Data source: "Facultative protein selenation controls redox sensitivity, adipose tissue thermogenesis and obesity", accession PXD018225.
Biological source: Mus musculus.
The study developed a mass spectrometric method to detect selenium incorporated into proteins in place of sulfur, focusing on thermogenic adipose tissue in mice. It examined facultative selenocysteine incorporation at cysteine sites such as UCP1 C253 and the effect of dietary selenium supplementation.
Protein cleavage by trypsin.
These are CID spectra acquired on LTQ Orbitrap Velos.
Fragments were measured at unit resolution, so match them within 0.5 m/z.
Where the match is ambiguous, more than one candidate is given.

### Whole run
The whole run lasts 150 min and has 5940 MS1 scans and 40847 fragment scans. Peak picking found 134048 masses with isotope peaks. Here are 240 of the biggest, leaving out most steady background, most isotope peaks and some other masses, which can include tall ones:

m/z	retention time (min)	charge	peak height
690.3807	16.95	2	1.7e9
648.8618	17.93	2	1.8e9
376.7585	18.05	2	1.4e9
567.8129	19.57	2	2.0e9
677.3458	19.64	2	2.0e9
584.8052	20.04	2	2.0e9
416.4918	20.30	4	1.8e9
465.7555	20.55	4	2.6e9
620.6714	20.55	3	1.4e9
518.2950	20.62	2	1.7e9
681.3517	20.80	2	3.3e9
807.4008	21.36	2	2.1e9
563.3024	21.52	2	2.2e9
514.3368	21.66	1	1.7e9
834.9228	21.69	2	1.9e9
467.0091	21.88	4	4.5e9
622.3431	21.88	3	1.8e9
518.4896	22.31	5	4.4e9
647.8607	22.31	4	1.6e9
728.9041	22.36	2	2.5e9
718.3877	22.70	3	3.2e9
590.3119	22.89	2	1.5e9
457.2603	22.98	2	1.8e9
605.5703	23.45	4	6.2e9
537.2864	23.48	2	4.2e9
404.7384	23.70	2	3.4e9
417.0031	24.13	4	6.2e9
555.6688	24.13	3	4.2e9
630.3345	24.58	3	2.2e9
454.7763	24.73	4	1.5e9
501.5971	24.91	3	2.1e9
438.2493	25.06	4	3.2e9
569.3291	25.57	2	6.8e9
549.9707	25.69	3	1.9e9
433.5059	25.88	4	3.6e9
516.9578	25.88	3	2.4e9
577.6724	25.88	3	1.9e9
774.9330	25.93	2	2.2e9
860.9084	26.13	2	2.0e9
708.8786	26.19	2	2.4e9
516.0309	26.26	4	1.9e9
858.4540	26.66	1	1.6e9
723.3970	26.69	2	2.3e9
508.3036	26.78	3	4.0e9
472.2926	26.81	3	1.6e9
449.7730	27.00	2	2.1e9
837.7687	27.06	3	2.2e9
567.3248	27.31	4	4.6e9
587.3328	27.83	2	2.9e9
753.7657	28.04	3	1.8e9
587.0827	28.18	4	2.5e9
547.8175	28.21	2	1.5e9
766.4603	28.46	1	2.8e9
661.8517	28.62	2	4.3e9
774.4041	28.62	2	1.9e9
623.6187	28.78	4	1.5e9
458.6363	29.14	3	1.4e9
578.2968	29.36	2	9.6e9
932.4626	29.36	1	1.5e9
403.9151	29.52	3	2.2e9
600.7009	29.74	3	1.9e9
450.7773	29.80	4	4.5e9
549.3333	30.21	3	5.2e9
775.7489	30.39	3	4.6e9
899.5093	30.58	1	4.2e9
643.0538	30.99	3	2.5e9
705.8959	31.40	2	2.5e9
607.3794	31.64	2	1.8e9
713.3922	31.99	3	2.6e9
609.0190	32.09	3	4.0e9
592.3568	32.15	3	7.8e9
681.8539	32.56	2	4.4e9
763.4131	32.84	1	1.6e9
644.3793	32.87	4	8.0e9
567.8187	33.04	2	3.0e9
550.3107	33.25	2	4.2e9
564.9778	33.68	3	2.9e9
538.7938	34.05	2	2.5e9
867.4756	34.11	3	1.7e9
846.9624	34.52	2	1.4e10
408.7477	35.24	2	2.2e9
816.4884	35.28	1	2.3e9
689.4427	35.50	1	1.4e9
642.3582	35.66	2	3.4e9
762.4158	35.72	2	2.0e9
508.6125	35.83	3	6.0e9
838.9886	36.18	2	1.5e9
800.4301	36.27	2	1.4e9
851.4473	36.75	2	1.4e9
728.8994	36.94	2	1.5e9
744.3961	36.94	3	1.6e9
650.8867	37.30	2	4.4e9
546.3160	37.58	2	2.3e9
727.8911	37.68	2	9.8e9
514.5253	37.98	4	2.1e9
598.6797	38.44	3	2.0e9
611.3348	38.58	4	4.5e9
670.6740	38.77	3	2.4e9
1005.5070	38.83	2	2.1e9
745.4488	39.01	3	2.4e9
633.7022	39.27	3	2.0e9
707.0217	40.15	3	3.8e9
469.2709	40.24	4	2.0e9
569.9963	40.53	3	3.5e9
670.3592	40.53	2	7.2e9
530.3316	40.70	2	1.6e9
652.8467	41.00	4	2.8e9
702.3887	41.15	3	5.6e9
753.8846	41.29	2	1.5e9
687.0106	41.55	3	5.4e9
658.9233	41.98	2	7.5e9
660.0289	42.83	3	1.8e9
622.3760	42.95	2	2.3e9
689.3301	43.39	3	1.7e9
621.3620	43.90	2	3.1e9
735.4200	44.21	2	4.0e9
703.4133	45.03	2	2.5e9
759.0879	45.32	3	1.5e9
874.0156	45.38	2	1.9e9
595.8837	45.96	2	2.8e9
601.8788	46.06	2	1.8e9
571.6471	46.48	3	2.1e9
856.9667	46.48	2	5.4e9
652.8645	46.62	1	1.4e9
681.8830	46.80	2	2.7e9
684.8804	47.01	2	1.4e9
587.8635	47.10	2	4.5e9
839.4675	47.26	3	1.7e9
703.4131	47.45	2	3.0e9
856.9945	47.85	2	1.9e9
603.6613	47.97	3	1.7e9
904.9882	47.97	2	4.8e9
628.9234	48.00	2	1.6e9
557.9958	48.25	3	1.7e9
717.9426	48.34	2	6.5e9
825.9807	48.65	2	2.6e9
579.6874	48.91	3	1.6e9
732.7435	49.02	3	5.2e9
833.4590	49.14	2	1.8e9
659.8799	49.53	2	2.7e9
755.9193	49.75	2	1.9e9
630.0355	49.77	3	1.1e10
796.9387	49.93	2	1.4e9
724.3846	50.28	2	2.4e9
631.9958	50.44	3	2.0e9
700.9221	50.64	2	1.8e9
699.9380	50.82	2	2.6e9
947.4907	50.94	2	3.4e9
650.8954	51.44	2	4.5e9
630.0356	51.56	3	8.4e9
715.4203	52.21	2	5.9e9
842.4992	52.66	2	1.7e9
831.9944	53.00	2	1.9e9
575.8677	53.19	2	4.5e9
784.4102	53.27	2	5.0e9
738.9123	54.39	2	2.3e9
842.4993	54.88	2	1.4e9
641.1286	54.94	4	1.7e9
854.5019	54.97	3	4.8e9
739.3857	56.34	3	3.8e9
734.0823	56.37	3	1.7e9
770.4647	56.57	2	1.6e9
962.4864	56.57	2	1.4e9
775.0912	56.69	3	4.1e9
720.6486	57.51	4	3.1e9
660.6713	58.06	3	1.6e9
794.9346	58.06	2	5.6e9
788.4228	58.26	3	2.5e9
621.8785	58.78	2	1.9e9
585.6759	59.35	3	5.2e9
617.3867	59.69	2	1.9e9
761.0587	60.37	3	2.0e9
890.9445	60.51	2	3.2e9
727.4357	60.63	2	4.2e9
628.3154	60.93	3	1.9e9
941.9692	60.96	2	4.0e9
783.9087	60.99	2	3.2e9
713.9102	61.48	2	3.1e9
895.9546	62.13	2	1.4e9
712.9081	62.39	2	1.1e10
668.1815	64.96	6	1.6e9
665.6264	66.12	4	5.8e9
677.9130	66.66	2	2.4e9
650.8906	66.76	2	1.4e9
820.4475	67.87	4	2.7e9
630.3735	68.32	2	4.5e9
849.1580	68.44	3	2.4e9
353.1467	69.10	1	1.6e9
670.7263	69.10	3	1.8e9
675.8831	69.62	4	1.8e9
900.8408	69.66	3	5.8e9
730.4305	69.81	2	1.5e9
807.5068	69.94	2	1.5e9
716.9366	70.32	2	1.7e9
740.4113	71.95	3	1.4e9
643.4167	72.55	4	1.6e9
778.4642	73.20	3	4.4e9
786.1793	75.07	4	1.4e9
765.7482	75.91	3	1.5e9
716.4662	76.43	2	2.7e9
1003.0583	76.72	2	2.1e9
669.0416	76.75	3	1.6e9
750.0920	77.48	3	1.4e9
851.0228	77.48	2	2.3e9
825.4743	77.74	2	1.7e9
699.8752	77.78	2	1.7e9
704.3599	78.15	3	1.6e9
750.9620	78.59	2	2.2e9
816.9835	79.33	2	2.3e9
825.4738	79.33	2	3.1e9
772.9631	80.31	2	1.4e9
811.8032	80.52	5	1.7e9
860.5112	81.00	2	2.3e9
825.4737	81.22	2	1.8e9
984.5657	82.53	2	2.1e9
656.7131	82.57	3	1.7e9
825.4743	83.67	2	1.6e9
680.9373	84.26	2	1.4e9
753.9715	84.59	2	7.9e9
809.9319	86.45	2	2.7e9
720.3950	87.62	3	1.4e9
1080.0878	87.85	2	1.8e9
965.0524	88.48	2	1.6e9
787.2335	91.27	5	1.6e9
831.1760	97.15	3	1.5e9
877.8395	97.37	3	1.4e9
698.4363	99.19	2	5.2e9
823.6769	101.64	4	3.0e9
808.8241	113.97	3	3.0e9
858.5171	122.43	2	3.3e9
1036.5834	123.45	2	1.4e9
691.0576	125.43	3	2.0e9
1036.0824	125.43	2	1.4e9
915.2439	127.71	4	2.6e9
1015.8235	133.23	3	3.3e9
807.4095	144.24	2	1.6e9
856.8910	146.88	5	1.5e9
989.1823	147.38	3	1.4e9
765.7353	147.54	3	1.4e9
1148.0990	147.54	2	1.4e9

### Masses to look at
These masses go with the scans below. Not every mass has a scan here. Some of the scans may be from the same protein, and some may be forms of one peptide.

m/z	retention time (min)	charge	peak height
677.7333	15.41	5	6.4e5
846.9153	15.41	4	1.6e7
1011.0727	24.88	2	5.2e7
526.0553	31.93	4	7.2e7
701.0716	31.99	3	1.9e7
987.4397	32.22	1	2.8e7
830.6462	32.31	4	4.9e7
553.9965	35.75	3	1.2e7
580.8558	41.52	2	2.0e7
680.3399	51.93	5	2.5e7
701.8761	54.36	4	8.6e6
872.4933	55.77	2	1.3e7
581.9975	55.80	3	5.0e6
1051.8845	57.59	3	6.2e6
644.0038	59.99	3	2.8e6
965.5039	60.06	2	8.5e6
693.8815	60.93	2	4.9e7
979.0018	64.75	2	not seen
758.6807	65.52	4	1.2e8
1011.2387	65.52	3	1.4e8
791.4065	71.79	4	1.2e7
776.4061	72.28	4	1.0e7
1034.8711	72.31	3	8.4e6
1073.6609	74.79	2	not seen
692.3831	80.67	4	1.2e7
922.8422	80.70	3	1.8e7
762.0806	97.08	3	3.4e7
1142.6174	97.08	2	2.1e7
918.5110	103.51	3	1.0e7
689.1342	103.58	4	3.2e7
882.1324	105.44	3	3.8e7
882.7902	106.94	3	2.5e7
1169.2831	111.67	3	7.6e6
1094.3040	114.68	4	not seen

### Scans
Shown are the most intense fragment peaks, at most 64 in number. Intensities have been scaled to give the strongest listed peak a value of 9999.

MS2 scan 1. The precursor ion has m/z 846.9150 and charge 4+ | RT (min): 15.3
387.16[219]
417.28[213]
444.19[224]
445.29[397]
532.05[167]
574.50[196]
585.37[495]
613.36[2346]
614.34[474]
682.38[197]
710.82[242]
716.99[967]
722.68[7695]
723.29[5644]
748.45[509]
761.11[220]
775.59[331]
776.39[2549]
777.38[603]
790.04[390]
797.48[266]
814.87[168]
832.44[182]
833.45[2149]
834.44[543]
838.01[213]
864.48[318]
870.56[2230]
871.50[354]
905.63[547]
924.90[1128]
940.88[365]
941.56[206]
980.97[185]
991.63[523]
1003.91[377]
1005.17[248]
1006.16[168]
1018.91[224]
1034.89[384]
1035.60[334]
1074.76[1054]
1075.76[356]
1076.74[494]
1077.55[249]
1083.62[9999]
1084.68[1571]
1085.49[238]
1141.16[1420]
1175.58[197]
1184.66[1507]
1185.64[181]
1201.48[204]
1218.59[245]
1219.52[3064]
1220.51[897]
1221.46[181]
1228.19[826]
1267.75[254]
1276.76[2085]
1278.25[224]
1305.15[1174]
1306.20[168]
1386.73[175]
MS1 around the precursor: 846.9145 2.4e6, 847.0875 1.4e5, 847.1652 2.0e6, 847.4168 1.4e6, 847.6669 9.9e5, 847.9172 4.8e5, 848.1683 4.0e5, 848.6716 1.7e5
Peak labels: {"y11++": 797.48, "y13++": 905.63, "y14++": 940.88, "y15++": 991.63, "y17++": 1083.62, "y17+++": 722.68, "y18++": 1141.16, "y19++": 1184.66, "y20++": 1228.19, "y22++": 1305.15, "y22+++": 870.56, "y23+++": 924.90, "b3": 445.29, "b5": 613.36, "b6": 776.39, "b7": 833.45, "b11": 1219.52, "y17-H2O++": 1074.76, "y21-H2O++": 1267.75, "b11-H2O": 1201.48, "a3": 417.28, "a5": 585.37, "a6": 748.45, "y17-H2O+++ or y17-NH3+++": 716.99, "y8 or y21++": 1276.76, "b5 isotope": 614.34, "b6 isotope": 777.38, "b7 isotope": 834.44, "b11 isotope": 1220.51}
Candidates:
* [TMT6plex]-TGGPAYGPSSDPSTASETESEK[TMT6plex]REESNR (firm)

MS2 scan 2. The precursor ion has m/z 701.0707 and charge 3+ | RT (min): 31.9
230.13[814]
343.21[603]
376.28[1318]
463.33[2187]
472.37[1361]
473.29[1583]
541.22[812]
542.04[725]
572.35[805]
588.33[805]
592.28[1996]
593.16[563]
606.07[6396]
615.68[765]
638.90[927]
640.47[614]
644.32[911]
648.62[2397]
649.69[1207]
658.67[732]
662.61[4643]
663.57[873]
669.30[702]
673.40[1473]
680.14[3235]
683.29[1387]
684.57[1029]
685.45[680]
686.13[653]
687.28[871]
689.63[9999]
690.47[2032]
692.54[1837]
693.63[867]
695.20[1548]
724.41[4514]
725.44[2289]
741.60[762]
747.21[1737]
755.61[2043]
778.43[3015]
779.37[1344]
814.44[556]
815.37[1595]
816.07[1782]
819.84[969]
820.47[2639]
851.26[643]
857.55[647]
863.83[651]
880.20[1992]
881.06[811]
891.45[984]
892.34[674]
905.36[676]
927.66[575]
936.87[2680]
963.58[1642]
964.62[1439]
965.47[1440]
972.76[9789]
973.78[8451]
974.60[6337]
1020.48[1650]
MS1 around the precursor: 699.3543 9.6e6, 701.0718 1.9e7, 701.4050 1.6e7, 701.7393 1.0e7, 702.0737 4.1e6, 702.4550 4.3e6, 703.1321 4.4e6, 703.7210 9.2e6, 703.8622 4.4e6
Peak labels: {"y1": 376.28, "y2": 463.33, "y3": 592.28, "y4": 778.43, "y5": 891.45, "y6": 1020.48, "y7++": 689.63, "y9++": 815.37, "y10++": 880.20, "b1": 343.21, "b2": 472.37, "b4": 724.41, "b6++": 606.07, "b7++": 662.61, "b8++": 755.61, "b9++": 819.84, "prec-H2O+++": 695.20, "y3 isotope": 593.16, "b4 isotope": 725.44, "y4 isotope": 779.37, "y5 isotope": 892.34}
Candidates:
* [TMT6plex]-LEHDK[TMT6plex]EIWESK[TMT6plex] (firm)

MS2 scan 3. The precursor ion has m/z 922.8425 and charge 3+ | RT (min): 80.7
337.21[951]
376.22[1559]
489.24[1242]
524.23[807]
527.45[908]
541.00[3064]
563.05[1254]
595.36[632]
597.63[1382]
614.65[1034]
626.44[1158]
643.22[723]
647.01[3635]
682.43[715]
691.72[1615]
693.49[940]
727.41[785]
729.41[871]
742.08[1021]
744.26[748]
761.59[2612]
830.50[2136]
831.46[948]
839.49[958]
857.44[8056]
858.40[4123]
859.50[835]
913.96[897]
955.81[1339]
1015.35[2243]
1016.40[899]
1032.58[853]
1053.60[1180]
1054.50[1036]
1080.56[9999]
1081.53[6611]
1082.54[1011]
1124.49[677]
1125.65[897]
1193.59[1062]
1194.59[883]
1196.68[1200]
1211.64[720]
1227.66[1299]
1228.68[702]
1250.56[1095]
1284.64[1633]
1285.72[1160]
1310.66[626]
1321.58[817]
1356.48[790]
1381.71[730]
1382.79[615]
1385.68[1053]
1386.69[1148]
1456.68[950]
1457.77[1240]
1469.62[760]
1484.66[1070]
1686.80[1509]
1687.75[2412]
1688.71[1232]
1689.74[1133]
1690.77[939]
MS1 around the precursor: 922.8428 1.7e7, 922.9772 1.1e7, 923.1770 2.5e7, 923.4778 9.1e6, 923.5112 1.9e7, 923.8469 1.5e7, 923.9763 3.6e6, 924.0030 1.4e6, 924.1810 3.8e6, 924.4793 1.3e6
Peak labels: {"y1": 376.22, "y2": 489.24, "y3": 626.44, "y4": 727.41, "y8": 1080.56, "y8++": 541.00, "y9": 1227.66, "y10": 1284.64, "y11": 1385.68, "y11++": 693.49, "y12": 1456.68, "y17++": 955.81, "b5": 744.26, "b8": 1053.60, "b8++": 527.45, "b9": 1124.49, "b10": 1211.64, "b11": 1310.66, "b12": 1381.71, "b12++": 691.72, "b13++": 742.08, "b15": 1686.80, "b10-H2O": 1193.59, "b11-H2O++": 647.01, "b12-H2O++": 682.43, "b14-H2O++": 761.59, "y15++ or b6": 857.44, "y8 isotope": 1081.53, "b10-H2O isotope": 1194.59, "y9 isotope": 1228.68, "y10 isotope": 1285.72, "b12 isotope": 1382.79, "y11 isotope": 1386.69}
Candidates:
* [TMT6plex]-AAGC[Nethylmaleimide]SIPVASVATGFPAGQTHLK[TMT6plex] (firm)

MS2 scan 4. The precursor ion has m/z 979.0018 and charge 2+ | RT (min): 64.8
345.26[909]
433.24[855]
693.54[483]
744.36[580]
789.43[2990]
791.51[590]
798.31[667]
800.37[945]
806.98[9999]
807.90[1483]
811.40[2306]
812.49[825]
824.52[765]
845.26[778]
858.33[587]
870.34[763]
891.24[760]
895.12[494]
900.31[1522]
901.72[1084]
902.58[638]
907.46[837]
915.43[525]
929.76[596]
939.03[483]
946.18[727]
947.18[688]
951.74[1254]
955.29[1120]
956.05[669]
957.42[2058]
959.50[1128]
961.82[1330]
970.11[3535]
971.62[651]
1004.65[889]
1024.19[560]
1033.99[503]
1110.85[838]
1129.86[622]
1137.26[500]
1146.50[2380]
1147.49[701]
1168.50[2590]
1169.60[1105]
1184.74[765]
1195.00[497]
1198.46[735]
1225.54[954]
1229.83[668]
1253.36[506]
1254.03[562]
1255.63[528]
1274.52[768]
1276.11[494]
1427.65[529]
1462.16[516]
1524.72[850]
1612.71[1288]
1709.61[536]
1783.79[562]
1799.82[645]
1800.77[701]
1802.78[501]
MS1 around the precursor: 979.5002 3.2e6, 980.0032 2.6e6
Peak labels: {"y2": 433.24, "y5": 789.43, "y8": 1225.54, "y10": 1427.65, "y12": 1612.71, "y12++": 806.98, "b1": 345.26, "b6": 845.26, "b8": 1168.50, "b11": 1524.72, "prec-H2O++": 970.11, "b8 isotope": 1169.60}
Candidates:
* [TMT6plex]-DGQAMLWDLNEGK[TMT6plex] + a sodium ion in place of a proton (+21.982 Da) (site open) (good)

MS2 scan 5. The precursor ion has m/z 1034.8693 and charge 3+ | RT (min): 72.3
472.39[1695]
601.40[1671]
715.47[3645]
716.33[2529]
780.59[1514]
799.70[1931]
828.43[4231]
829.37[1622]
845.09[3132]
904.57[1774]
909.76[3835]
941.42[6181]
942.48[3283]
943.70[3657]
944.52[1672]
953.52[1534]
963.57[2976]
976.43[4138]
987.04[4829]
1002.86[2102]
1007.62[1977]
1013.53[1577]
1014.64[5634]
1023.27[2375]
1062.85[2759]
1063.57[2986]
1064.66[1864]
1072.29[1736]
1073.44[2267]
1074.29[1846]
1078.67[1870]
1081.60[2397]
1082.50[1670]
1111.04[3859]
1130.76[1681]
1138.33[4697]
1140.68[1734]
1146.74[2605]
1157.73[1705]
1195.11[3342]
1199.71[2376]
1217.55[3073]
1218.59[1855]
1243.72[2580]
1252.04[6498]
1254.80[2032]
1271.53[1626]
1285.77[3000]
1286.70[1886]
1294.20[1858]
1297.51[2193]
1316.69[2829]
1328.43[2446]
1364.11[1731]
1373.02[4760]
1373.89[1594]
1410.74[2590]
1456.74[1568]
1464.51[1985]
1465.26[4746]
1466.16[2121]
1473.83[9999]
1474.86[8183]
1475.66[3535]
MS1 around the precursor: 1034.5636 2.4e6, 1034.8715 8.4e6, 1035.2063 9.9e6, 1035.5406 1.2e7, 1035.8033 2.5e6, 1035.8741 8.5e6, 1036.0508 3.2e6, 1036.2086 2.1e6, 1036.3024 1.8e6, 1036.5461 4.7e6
Peak labels: {"y5": 904.57, "y7": 1146.74, "y8": 1217.55, "y9": 1316.69, "y11++": 780.59, "y12++": 845.09, "y13++": 909.76, "y16++": 1081.60, "y17++": 1138.33, "y18++": 1195.11, "y19++": 1252.04, "y21++": 1373.02, "b2": 472.39, "b3": 601.40, "b4": 715.47, "b5": 828.43, "b6": 941.42, "b9": 1285.77, "b14++": 943.70, "y8-H2O": 1199.71, "b5 isotope": 829.37, "b6 isotope": 942.48, "y8 isotope": 1218.59, "b9 isotope": 1286.70}
Candidates:
* [TMT6plex]-ELENLLSQEEEENVALEEENK[TMT6plex]R (firm)

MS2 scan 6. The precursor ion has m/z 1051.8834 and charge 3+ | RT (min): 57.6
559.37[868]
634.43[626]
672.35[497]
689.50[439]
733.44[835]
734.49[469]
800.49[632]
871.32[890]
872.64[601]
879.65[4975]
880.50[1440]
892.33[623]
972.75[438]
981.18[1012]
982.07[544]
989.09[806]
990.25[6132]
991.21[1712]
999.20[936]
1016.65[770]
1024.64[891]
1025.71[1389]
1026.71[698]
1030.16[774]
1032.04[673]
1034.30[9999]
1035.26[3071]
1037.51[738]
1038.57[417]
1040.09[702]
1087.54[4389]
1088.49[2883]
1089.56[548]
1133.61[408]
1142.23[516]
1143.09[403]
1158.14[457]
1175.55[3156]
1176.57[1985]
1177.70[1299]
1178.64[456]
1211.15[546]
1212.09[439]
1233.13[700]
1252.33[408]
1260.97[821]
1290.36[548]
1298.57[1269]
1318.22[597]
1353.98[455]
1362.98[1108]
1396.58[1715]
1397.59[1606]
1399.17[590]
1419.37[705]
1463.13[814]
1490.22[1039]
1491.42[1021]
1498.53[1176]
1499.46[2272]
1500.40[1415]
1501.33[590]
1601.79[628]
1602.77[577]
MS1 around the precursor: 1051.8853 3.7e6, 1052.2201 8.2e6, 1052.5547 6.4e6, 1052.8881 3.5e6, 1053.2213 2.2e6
Peak labels: {"y4": 634.43, "y5": 733.44, "y8": 1175.55, "y12": 1601.79, "y13++": 879.65, "y16++": 1034.30, "y18++": 1142.23, "y21++": 1298.57, "y22++": 1362.98, "y23++": 1419.37, "b3": 559.37, "b4": 672.35, "b5": 800.49, "b6": 871.32, "b8": 1087.54, "b11": 1396.58, "b16++": 990.25, "b19++": 1211.15, "b20++": 1260.97, "b16-H2O++": 981.18, "y5 isotope": 734.49, "b8 isotope": 1088.49, "y8 isotope": 1176.57, "b11 isotope": 1397.59, "y12 isotope": 1602.77}
Candidates:
* [TMT6plex]-SIELQATDGHDRPLTDC[Nethylmaleimide]TIVNSGK[TMT6plex] (firm)

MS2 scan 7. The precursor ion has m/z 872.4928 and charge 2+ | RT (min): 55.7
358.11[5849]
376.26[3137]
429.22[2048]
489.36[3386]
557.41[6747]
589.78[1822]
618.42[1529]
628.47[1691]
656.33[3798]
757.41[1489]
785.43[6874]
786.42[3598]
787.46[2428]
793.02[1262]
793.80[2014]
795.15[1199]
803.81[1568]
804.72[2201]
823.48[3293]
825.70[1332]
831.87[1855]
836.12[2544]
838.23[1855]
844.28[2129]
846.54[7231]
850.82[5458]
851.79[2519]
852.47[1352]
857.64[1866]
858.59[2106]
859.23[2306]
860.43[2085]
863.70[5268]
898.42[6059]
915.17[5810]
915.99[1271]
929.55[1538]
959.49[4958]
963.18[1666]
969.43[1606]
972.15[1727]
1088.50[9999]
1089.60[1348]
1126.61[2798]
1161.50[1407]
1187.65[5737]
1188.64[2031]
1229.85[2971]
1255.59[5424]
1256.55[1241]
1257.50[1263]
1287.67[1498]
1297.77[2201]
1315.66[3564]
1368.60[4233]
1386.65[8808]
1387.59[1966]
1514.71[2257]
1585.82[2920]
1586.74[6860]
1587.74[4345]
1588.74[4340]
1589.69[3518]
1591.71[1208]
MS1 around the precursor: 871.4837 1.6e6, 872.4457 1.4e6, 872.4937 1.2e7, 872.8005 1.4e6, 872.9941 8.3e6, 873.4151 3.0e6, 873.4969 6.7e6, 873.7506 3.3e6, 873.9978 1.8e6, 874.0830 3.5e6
Peak labels: {"y1": 376.26, "y2": 489.36, "y3": 618.42, "y4": 846.54, "y5": 959.49, "y6": 1088.50, "y7": 1187.65, "y8": 1315.66, "y9": 1386.65, "b1": 358.11, "b2": 429.22, "b3": 557.41, "b4": 656.33, "b5": 785.43, "b6": 898.42, "b7": 1126.61, "b8": 1255.59, "b9": 1368.60, "a5": 757.41, "prec-H2O++": 863.70, "b5 isotope": 786.42, "y6 isotope": 1089.60, "y7 isotope": 1188.64, "b8 isotope": 1256.55, "y9 isotope": 1387.59}
Candidates:
* [TMT6plex]-QAQVEIC[Nethylmaleimide]ELK[TMT6plex] (firm)

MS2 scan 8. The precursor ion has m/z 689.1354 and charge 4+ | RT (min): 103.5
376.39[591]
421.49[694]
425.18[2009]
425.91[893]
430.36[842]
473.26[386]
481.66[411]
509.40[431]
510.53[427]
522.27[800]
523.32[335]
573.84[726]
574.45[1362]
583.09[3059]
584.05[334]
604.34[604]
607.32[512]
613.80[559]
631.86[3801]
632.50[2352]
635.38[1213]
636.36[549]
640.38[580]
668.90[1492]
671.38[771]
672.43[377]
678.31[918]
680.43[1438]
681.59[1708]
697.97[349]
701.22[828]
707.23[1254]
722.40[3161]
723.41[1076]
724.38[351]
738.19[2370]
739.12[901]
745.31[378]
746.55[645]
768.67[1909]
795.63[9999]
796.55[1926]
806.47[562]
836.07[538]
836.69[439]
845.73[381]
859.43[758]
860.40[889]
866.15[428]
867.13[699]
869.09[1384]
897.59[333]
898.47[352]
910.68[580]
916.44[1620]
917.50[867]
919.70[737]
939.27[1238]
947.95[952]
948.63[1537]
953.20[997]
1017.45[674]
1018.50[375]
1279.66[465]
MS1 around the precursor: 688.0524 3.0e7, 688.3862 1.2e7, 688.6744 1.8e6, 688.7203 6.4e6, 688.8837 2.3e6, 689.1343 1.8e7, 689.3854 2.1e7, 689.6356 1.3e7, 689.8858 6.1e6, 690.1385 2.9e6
Peak labels: {"y4": 522.27, "y5": 635.38, "y6": 722.40, "y7": 859.43, "y7++": 430.36, "y8": 916.44, "y9": 1017.45, "y9++": 509.40, "y10++": 583.09, "y11": 1279.66, "y11++": 640.38, "y13++": 746.55, "y17++": 953.20, "b3++": 425.18, "b7++": 631.86, "b8++": 681.59, "b10++": 795.63, "b11++": 869.09, "b12++": 919.70, "b13++": 947.95, "b14+++": 678.31, "b15+++": 707.23, "b17+++": 768.67, "y8-H2O": 898.47, "b13-H2O++": 939.27, "b6++ or y10-NH3++": 574.45, "y4 isotope": 523.32, "y5 isotope": 636.36, "y6 isotope": 723.41, "y8 isotope": 917.50, "y9 isotope": 1018.50}
Candidates:
* [TMT6plex]-K[TMT6plex]FDLGQDVIDFTGHSLALYR (firm)

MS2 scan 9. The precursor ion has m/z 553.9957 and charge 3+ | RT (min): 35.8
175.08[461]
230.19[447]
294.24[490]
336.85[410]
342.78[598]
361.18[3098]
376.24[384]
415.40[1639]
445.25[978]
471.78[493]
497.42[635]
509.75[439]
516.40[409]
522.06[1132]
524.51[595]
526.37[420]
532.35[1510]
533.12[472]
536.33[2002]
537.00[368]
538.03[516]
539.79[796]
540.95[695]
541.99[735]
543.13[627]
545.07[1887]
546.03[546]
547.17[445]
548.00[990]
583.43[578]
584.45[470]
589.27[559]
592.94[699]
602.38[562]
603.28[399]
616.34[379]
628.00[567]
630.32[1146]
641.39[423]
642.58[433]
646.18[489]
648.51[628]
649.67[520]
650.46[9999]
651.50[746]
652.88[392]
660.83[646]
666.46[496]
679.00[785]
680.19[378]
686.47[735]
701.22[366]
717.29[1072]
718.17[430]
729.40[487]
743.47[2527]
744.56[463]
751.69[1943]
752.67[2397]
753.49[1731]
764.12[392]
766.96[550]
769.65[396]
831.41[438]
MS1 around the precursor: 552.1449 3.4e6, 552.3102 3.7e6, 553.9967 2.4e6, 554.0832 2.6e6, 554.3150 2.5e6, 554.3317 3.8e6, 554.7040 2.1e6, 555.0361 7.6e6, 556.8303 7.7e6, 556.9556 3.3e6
Peak labels: {"y1": 175.08, "y3": 361.18, "y5": 589.27, "y7": 831.41, "b3++": 415.40, "b5++": 536.33, "b7++": 650.46, "b9++": 743.47, "prec-H2O+++": 548.00}
Candidates:
* [TMT6plex]-K[TMT6plex]IELELDGER (firm)

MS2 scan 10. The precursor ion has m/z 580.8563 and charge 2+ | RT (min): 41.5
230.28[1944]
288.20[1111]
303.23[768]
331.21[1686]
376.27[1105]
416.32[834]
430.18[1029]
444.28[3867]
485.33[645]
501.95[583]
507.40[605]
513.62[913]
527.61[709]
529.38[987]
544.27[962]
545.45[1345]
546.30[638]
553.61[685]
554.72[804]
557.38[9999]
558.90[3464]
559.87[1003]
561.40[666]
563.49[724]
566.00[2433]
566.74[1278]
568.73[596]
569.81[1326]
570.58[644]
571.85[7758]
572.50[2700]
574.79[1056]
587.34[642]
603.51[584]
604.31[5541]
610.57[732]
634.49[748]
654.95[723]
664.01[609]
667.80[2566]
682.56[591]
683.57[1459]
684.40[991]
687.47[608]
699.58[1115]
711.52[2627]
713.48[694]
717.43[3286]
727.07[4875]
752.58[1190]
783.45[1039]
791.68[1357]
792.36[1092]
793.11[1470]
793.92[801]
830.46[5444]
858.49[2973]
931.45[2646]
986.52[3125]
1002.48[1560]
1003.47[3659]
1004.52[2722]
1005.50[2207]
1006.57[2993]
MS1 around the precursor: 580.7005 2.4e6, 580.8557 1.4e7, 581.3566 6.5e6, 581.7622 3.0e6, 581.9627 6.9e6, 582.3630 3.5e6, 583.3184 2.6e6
Peak labels: {"y4": 507.40, "y5": 604.31, "y6": 717.43, "y7": 830.46, "b1": 331.21, "b2": 444.28, "b3": 557.38, "b5": 711.52, "b6": 858.49, "b7": 986.52, "y5-NH3": 587.34, "a2": 416.32, "a3": 529.38, "prec-H2O++": 571.85}
Candidates:
* [TMT6plex]-TILPGFQR (firm)

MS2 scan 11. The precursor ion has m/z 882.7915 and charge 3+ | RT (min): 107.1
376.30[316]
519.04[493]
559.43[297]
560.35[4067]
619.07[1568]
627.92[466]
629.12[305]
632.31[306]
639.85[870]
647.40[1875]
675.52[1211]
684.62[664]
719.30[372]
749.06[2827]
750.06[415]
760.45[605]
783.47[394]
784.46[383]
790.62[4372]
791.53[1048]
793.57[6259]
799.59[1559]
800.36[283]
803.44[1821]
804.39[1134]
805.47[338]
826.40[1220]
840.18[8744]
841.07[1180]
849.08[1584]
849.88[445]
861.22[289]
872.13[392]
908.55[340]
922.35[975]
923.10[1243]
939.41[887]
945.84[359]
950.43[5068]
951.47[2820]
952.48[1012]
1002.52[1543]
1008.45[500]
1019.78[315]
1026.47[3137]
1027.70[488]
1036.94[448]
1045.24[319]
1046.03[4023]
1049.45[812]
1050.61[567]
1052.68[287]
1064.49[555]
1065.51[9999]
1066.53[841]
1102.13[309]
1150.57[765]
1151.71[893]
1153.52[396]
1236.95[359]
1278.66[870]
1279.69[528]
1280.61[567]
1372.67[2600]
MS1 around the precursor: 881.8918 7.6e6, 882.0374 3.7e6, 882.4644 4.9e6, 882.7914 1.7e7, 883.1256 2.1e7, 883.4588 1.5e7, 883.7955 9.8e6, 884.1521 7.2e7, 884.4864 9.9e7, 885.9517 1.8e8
Peak labels: {"y5": 559.43, "y7": 803.44, "y8": 950.43, "y9": 1049.45, "y10": 1150.57, "b7": 1153.52, "b8++": 627.92, "b10++": 749.06, "b11++": 799.59, "b12++": 849.08, "b13++": 922.35, "b16++": 1102.13, "b17++": 1151.71, "b11-H2O++": 790.62, "b12-H2O++": 840.18, "a6": 1026.47, "y7 isotope": 804.39, "y8 isotope": 951.47, "y9 isotope": 1050.61}
Candidates:
* C[Nethylmaleimide]HK[TMT6plex]DDTVTIETVFPFDVAVR (firm)

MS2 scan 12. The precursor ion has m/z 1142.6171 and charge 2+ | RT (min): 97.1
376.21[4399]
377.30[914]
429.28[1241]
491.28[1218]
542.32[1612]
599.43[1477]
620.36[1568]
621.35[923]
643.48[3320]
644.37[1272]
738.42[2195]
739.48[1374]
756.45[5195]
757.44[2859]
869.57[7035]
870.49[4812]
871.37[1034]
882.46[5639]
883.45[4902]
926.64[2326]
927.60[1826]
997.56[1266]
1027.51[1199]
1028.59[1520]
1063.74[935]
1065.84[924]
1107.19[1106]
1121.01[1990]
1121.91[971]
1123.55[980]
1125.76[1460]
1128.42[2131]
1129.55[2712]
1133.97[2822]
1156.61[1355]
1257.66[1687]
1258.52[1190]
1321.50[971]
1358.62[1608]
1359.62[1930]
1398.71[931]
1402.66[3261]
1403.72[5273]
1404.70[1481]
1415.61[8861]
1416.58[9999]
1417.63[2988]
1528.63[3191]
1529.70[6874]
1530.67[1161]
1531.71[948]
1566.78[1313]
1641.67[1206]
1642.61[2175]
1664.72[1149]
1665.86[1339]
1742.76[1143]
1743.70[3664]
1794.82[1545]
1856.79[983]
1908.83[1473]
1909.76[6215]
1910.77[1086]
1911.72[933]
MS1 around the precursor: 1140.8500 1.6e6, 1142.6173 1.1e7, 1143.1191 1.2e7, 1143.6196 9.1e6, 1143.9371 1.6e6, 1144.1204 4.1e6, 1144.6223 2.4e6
Peak labels: {"y1": 376.21, "y2": 491.28, "y3": 620.36, "y5": 882.46, "y6": 997.56, "y7": 1128.42, "y8": 1257.66, "y9": 1358.62, "y10": 1415.61, "y11": 1528.63, "y12": 1641.67, "y13": 1742.76, "b2": 429.28, "b3": 542.32, "b4": 643.48, "b5": 756.45, "b6": 869.57, "b7": 926.64, "b8": 1027.51, "b9": 1156.61, "b11": 1402.66, "b13": 1664.72, "b15": 1908.83, "b5-H2O": 738.42, "y1 isotope": 377.30, "b4 isotope": 644.37, "b5 isotope": 757.44, "b6 isotope": 870.49, "y8 isotope": 1258.52, "b13 isotope": 1665.86}
Candidates:
* [TMT6plex]-AQLTLLGTEMDYVEDK[TMT6plex] (firm)

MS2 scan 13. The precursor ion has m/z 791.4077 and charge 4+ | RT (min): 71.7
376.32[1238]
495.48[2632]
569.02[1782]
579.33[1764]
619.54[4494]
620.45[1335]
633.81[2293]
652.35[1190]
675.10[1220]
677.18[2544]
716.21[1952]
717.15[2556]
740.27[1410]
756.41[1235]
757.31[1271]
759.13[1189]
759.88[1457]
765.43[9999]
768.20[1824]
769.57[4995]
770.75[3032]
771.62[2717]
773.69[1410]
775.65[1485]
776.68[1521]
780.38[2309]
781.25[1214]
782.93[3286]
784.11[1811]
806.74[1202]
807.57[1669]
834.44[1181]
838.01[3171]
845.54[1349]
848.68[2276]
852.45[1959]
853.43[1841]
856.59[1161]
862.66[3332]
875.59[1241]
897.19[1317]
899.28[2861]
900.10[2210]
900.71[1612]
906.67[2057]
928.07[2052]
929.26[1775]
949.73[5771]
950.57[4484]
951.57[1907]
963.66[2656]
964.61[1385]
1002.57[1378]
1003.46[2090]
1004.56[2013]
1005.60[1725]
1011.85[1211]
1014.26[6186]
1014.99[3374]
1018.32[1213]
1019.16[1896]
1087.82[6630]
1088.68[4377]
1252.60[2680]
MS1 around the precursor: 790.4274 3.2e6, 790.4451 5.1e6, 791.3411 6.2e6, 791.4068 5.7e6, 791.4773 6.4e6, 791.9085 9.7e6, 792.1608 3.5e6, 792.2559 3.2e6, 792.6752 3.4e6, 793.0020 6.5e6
Peak labels: {"y1": 376.32, "y3": 652.35, "y6++": 619.54, "y10++": 899.28, "y11++": 949.73, "y12++": 1014.26, "y13++": 1087.82, "y18+++": 900.71, "b3": 579.33, "b6": 852.45, "b7++": 495.48, "b8++": 569.02, "b14++": 963.66, "b17+++": 838.01, "b6-H2O": 834.44, "b12++ or y9++": 848.68}
Candidates:
* [TMT6plex]-AYDATTHFETTC[Nethylmaleimide]DDIK[TMT6plex]DIYK[TMT6plex] (firm)

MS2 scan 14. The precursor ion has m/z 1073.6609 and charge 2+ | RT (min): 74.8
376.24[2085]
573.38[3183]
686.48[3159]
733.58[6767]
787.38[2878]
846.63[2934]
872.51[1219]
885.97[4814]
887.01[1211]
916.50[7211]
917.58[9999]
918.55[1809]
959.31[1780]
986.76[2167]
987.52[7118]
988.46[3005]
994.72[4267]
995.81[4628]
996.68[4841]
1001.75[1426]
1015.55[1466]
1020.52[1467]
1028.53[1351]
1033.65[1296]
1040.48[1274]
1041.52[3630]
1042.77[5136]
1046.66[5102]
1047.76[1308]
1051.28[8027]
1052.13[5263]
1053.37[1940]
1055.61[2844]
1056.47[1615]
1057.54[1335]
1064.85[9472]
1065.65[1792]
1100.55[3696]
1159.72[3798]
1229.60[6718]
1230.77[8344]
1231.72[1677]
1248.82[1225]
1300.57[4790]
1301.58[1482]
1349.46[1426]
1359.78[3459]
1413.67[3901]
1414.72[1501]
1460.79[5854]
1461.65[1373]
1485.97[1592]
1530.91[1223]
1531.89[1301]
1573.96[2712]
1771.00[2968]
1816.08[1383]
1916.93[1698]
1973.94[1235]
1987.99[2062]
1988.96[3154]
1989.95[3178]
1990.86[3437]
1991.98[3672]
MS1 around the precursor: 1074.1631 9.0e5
Peak labels: {"y1": 376.24, "y2": 733.58, "y3": 846.63, "y4": 917.58, "y5": 1046.66, "y6": 1159.72, "y7": 1230.77, "y8": 1359.78, "y9": 1460.79, "y10": 1573.96, "y12": 1816.08, "b3": 573.38, "b4": 686.48, "b5": 787.38, "b6": 916.50, "b7": 987.52, "b8": 1100.55, "b9": 1229.60, "b10": 1300.57, "b11": 1413.67, "b12": 1771.00, "b12++": 885.97, "prec-H2O++": 1064.85, "y4 isotope": 918.55, "b7 isotope": 988.46, "y5 isotope": 1047.76, "y7 isotope": 1231.72, "b10 isotope": 1301.58, "b11 isotope": 1414.72, "y9 isotope": 1461.65}
Candidates:
* [TMT6plex]-TNQLTEALEAIK[TMT6plex]K[TMT6plex] (firm)

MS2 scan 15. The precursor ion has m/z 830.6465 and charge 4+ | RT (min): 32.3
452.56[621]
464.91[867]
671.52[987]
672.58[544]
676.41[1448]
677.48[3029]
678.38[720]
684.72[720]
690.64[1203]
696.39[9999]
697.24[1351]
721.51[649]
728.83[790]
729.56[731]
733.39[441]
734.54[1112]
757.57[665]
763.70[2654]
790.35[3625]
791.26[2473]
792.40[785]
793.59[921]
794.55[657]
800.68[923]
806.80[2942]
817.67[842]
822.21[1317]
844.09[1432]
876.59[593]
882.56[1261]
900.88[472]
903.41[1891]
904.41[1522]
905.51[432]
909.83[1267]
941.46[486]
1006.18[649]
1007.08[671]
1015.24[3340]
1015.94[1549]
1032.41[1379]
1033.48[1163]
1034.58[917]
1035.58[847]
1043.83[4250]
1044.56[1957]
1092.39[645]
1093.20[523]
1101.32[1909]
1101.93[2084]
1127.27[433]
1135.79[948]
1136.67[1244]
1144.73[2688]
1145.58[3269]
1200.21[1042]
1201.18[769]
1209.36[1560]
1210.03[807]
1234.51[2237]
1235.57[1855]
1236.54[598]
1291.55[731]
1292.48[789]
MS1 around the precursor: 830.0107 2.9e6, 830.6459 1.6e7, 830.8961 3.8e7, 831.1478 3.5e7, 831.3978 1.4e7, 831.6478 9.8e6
Peak labels: {"y7++": 464.91, "y12++": 728.83, "y13++": 793.59, "y15++": 909.83, "y17++": 1015.24, "y18++": 1043.83, "y18+++": 696.39, "y19+++": 734.54, "y20++": 1144.73, "y21++": 1209.36, "b4": 676.41, "b5": 733.39, "b6": 790.35, "b7": 903.41, "b8": 1032.41, "b10": 1234.51, "b11": 1291.55, "b14++": 817.67, "y14++ or y22+++": 844.09, "b10 isotope": 1235.57}
Candidates:
* [TMT6plex]-TVMDGGLESDGPNMTENGLEDESRPQRR (firm)

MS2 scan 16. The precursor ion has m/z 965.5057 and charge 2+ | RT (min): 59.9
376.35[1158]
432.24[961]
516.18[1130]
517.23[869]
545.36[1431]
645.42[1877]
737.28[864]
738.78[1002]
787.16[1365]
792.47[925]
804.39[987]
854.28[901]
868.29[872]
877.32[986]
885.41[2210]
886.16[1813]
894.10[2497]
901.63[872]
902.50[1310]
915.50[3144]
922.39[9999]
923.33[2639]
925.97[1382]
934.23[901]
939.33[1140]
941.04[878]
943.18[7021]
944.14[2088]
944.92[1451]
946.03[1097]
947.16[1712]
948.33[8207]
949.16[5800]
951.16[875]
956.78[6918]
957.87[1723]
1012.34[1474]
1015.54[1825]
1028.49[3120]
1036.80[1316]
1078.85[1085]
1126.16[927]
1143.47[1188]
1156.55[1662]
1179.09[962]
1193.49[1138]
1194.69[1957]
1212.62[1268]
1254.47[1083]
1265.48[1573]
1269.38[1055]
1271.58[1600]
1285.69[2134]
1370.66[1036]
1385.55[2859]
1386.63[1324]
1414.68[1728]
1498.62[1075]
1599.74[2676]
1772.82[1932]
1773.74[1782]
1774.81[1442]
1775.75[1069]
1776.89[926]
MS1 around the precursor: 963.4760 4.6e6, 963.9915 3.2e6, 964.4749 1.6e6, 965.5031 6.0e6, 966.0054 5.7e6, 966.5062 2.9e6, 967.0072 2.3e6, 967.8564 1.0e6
Peak labels: {"y3": 516.18, "y6": 902.50, "y7": 1015.54, "y8": 1143.47, "y9": 1271.58, "y10": 1385.55, "y11": 1498.62, "y12": 1599.74, "b2": 432.24, "b3": 545.36, "b6": 915.50, "b7": 1028.49, "b8": 1156.55, "b9": 1285.69, "b10": 1414.68, "prec-H2O++": 956.78, "y10 isotope": 1386.63}
Candidates:
* [TMT6plex]-TTLNQQIQEELC[Nethylmaleimide]R (firm)

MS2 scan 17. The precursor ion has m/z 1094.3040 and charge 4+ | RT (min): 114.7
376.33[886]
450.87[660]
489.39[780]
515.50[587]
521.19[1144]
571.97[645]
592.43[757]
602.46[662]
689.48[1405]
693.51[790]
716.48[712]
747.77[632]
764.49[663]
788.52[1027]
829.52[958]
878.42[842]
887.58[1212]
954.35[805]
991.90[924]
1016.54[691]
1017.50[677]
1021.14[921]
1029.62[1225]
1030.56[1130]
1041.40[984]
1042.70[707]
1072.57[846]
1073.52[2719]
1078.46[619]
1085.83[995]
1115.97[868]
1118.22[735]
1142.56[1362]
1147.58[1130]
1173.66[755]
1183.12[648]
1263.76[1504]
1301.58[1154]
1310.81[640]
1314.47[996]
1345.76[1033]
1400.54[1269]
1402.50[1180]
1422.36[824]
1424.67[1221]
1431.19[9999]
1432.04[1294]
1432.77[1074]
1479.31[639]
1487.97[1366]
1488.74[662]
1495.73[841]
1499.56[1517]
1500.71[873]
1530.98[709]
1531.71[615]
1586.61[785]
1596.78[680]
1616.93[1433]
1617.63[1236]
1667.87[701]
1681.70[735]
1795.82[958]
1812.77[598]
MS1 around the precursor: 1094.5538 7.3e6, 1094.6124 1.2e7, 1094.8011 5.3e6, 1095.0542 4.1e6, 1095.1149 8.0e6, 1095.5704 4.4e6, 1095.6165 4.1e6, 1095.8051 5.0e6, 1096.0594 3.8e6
Peak labels: {"y6": 764.49, "y20++": 1345.76, "y21++": 1402.50, "y22++": 1431.19, "y23++": 1487.97, "y24++": 1530.98, "y26++": 1616.93, "y26+++": 1078.46, "y27+++": 1115.97, "b4": 716.48, "b5": 829.52, "b7": 1029.62, "b8": 1142.56, "b11": 1400.54, "y18-H2O++": 1173.66, "b12-H2O": 1495.73, "b14-NH3": 1667.87, "y24+++ or y8": 1021.14}
Candidates:
* [TMT6plex]-LMNQLAELNGSIGNYYQDVTDAQIK[TMT6plex]N[Deamidated]EQLESEMR (speculative)
* [TMT6plex]-LMNQLAELNGSIGNYYQ[Deamidated]DVTDAQIK[TMT6plex]NEQLESEMR (speculative)
* [TMT6plex]-LMNQLAELNGSIGN[Deamidated]YYQDVTDAQIK[TMT6plex]NEQLESEMR (speculative)
* [TMT6plex]-LMNQLAELNGSIGNYYQDVTDAQIK[TMT6plex]NEQ[Deamidated]LESEMR (speculative)

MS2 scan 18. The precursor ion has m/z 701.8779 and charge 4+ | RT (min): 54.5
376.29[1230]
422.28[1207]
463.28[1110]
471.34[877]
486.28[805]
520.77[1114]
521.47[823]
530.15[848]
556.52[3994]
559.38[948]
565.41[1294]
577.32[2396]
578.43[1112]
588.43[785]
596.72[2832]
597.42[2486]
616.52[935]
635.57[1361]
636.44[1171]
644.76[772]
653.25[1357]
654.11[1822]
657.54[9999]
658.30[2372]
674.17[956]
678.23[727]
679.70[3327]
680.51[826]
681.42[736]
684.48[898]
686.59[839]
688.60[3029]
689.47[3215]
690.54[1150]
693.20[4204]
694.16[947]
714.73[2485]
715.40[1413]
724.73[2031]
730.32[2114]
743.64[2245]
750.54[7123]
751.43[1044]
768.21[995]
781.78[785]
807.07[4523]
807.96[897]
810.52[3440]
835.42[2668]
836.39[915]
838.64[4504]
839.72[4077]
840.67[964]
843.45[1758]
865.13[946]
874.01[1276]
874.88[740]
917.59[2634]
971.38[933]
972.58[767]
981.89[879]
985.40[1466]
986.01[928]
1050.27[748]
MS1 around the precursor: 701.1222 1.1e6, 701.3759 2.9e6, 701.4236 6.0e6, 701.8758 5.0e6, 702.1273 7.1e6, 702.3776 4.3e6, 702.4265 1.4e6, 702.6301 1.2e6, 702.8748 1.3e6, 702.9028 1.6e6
Peak labels: {"y1": 376.29, "y2": 463.28, "y3": 577.32, "y5": 835.42, "y9++": 724.73, "y10++": 838.64, "y11++": 874.01, "y12++": 917.59, "y13++": 981.89, "b4": 730.32, "b5": 843.45, "b6": 971.38, "b9++": 679.70, "b10++": 714.73, "b11++": 750.54, "b12++": 807.07, "b14++": 1050.27, "y3-H2O or y10+++": 559.38, "y3 isotope": 578.43, "y5 isotope": 836.39}
Candidates:
* [TMT6plex]-NEQELQSAC[Nethylmaleimide]AALK[TMT6plex]EENSK[TMT6plex] (firm)

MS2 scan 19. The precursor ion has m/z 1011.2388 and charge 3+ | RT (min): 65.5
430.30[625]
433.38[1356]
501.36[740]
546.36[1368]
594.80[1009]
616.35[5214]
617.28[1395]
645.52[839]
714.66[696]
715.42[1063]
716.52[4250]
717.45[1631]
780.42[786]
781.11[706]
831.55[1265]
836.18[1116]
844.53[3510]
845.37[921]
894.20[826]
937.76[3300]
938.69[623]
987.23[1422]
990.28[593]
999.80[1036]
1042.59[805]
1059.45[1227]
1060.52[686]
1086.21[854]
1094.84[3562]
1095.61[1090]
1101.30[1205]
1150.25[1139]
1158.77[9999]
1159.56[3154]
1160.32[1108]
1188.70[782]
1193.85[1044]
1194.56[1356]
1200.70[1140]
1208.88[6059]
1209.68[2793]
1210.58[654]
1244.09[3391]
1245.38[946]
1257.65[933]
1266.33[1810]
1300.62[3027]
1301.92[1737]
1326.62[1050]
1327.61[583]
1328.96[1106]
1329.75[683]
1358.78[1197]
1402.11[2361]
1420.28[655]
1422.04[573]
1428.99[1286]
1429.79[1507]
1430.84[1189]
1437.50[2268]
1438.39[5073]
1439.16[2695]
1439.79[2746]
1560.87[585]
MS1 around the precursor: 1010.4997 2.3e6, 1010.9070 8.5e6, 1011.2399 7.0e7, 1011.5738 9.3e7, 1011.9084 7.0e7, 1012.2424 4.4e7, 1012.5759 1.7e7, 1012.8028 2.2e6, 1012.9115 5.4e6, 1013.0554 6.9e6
Peak labels: {"y2": 433.38, "y3": 546.36, "y4": 645.52, "y5": 716.52, "y6": 831.55, "y7": 1188.70, "y10++": 780.42, "y12++": 894.20, "y13++": 937.76, "y14++": 987.23, "y16++": 1094.84, "y18++": 1208.88, "y19++": 1266.33, "y20++": 1301.92, "b2": 430.30, "b3": 501.36, "b4": 616.35, "b5": 715.42, "b8": 1059.45, "b16++": 1101.30, "b17++": 1158.77, "b18++": 1194.56, "b19++": 1244.09, "b20++": 1300.62, "b21++": 1328.96, "y9-NH3": 1428.99, "b6 or y11++": 844.53, "b4 isotope": 617.28, "y5 isotope": 717.45, "b8 isotope": 1060.52}
Candidates:
* [TMT6plex]-SLADVESQVSVQNQEK[TMT6plex]DAVLGK[TMT6plex] (firm)

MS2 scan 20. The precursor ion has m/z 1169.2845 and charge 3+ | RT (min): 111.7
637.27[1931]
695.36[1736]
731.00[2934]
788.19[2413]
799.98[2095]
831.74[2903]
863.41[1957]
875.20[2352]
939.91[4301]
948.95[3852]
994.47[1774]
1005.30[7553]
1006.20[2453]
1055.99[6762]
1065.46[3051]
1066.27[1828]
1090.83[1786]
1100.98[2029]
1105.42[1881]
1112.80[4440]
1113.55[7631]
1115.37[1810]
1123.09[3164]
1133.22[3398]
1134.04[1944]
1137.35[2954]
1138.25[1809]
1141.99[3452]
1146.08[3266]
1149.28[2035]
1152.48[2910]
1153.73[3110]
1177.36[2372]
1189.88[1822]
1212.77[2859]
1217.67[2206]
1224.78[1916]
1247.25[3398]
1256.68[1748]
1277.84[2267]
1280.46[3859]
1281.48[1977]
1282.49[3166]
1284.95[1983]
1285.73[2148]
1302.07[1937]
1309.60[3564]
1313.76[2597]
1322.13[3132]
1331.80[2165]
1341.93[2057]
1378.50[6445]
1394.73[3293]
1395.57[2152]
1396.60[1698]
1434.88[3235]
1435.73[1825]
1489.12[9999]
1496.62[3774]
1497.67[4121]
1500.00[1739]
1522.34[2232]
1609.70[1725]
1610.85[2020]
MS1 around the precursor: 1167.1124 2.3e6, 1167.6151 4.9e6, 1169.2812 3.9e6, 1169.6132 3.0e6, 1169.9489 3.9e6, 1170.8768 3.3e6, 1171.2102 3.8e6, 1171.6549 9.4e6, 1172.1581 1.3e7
Peak labels: -
Candidates: no peptide assigned

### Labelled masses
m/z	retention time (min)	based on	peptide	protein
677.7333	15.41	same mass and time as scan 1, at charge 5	[TMT6plex]-TGGPAYGPSSDPSTASETESEK[TMT6plex]REESNR	Fxr2
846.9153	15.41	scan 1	[TMT6plex]-TGGPAYGPSSDPSTASETESEK[TMT6plex]REESNR	Fxr2
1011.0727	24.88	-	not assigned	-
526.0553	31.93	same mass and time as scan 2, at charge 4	[TMT6plex]-LEHDK[TMT6plex]EIWESK[TMT6plex]	Golgb1
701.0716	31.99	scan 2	[TMT6plex]-LEHDK[TMT6plex]EIWESK[TMT6plex]	Golgb1
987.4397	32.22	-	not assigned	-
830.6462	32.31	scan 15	[TMT6plex]-TVMDGGLESDGPNMTENGLEDESRPQRR	Fxr2
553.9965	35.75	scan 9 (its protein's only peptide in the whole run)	[TMT6plex]-K[TMT6plex]IELELDGER	Dgke (rests on one peptide)
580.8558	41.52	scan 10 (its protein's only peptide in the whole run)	[TMT6plex]-TILPGFQR	Dse (rests on one peptide)
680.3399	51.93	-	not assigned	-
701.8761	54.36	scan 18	[TMT6plex]-NEQELQSAC[Nethylmaleimide]AALK[TMT6plex]EENSK[TMT6plex]	Golgb1
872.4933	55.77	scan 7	[TMT6plex]-QAQVEIC[Nethylmaleimide]ELK[TMT6plex]	Golgb1
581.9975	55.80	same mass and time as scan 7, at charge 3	[TMT6plex]-QAQVEIC[Nethylmaleimide]ELK[TMT6plex]	Golgb1
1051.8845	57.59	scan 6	[TMT6plex]-SIELQATDGHDRPLTDC[Nethylmaleimide]TIVNSGK[TMT6plex]	Ppic
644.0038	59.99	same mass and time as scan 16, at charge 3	[TMT6plex]-TTLNQQIQEELC[Nethylmaleimide]R	Golgb1
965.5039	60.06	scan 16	[TMT6plex]-TTLNQQIQEELC[Nethylmaleimide]R	Golgb1
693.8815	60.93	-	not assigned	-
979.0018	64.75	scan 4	[TMT6plex]-DGQAMLWDLNEGK[TMT6plex] + a sodium ion in place of a proton (+21.982 Da) (site open)	Rack1
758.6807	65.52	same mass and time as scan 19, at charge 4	[TMT6plex]-SLADVESQVSVQNQEK[TMT6plex]DAVLGK[TMT6plex]	Golgb1
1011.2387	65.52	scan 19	[TMT6plex]-SLADVESQVSVQNQEK[TMT6plex]DAVLGK[TMT6plex]	Golgb1
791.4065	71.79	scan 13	[TMT6plex]-AYDATTHFETTC[Nethylmaleimide]DDIK[TMT6plex]DIYK[TMT6plex]	Gdi2
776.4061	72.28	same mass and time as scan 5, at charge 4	[TMT6plex]-ELENLLSQEEEENVALEEENK[TMT6plex]R	Golgb1
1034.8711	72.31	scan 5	[TMT6plex]-ELENLLSQEEEENVALEEENK[TMT6plex]R	Golgb1
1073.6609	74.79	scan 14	[TMT6plex]-TNQLTEALEAIK[TMT6plex]K[TMT6plex]	Golgb1
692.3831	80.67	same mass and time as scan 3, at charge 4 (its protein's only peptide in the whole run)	[TMT6plex]-AAGC[Nethylmaleimide]SIPVASVATGFPAGQTHLK[TMT6plex]	Dera (rests on one peptide)
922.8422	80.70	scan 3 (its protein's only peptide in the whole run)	[TMT6plex]-AAGC[Nethylmaleimide]SIPVASVATGFPAGQTHLK[TMT6plex]	Dera (rests on one peptide)
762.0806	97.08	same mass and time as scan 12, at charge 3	[TMT6plex]-AQLTLLGTEMDYVEDK[TMT6plex]	Isca1
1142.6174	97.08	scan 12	[TMT6plex]-AQLTLLGTEMDYVEDK[TMT6plex]	Isca1
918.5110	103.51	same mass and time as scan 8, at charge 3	[TMT6plex]-K[TMT6plex]FDLGQDVIDFTGHSLALYR	Gdi2
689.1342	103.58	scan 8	[TMT6plex]-K[TMT6plex]FDLGQDVIDFTGHSLALYR	Gdi2
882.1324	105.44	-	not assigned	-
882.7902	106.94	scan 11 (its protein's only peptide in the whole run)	C[Nethylmaleimide]HK[TMT6plex]DDTVTIETVFPFDVAVR	Trappc11 (rests on one peptide)
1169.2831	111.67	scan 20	not assigned	-
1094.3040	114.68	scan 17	[TMT6plex]-LMNQLAELNGSIGNYYQDVTDAQIK[TMT6plex]N[Deamidated]EQLESEMR (only a guess)	Golgb1, if the peptide is right

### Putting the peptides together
- Scans 1 and 15: 2 peptides of FMR1 autosomal homolog 2 (Fxr2, A0A991EKZ2). These scans cover residues 515-542 and 635-662 of its 749 residues.
- Scans 2, 5, 7, 14, 16, 18 and 19: 7 peptides of Golgb1 protein (Golgb1, B2RWW2). These scans cover residues 395-412, 1445-1454, 1508-1529, 1883-1895, 2245-2255, 2400-2421 and 2426-2438 of its 3238 residues. Scan 17 may belong here too.
- Scans 8 and 13: 2 peptides of Rab GDP dissociation inhibitor beta (Gdi2, Q61598). These scans cover residues 174-193 and 403-422 of its 445 residues.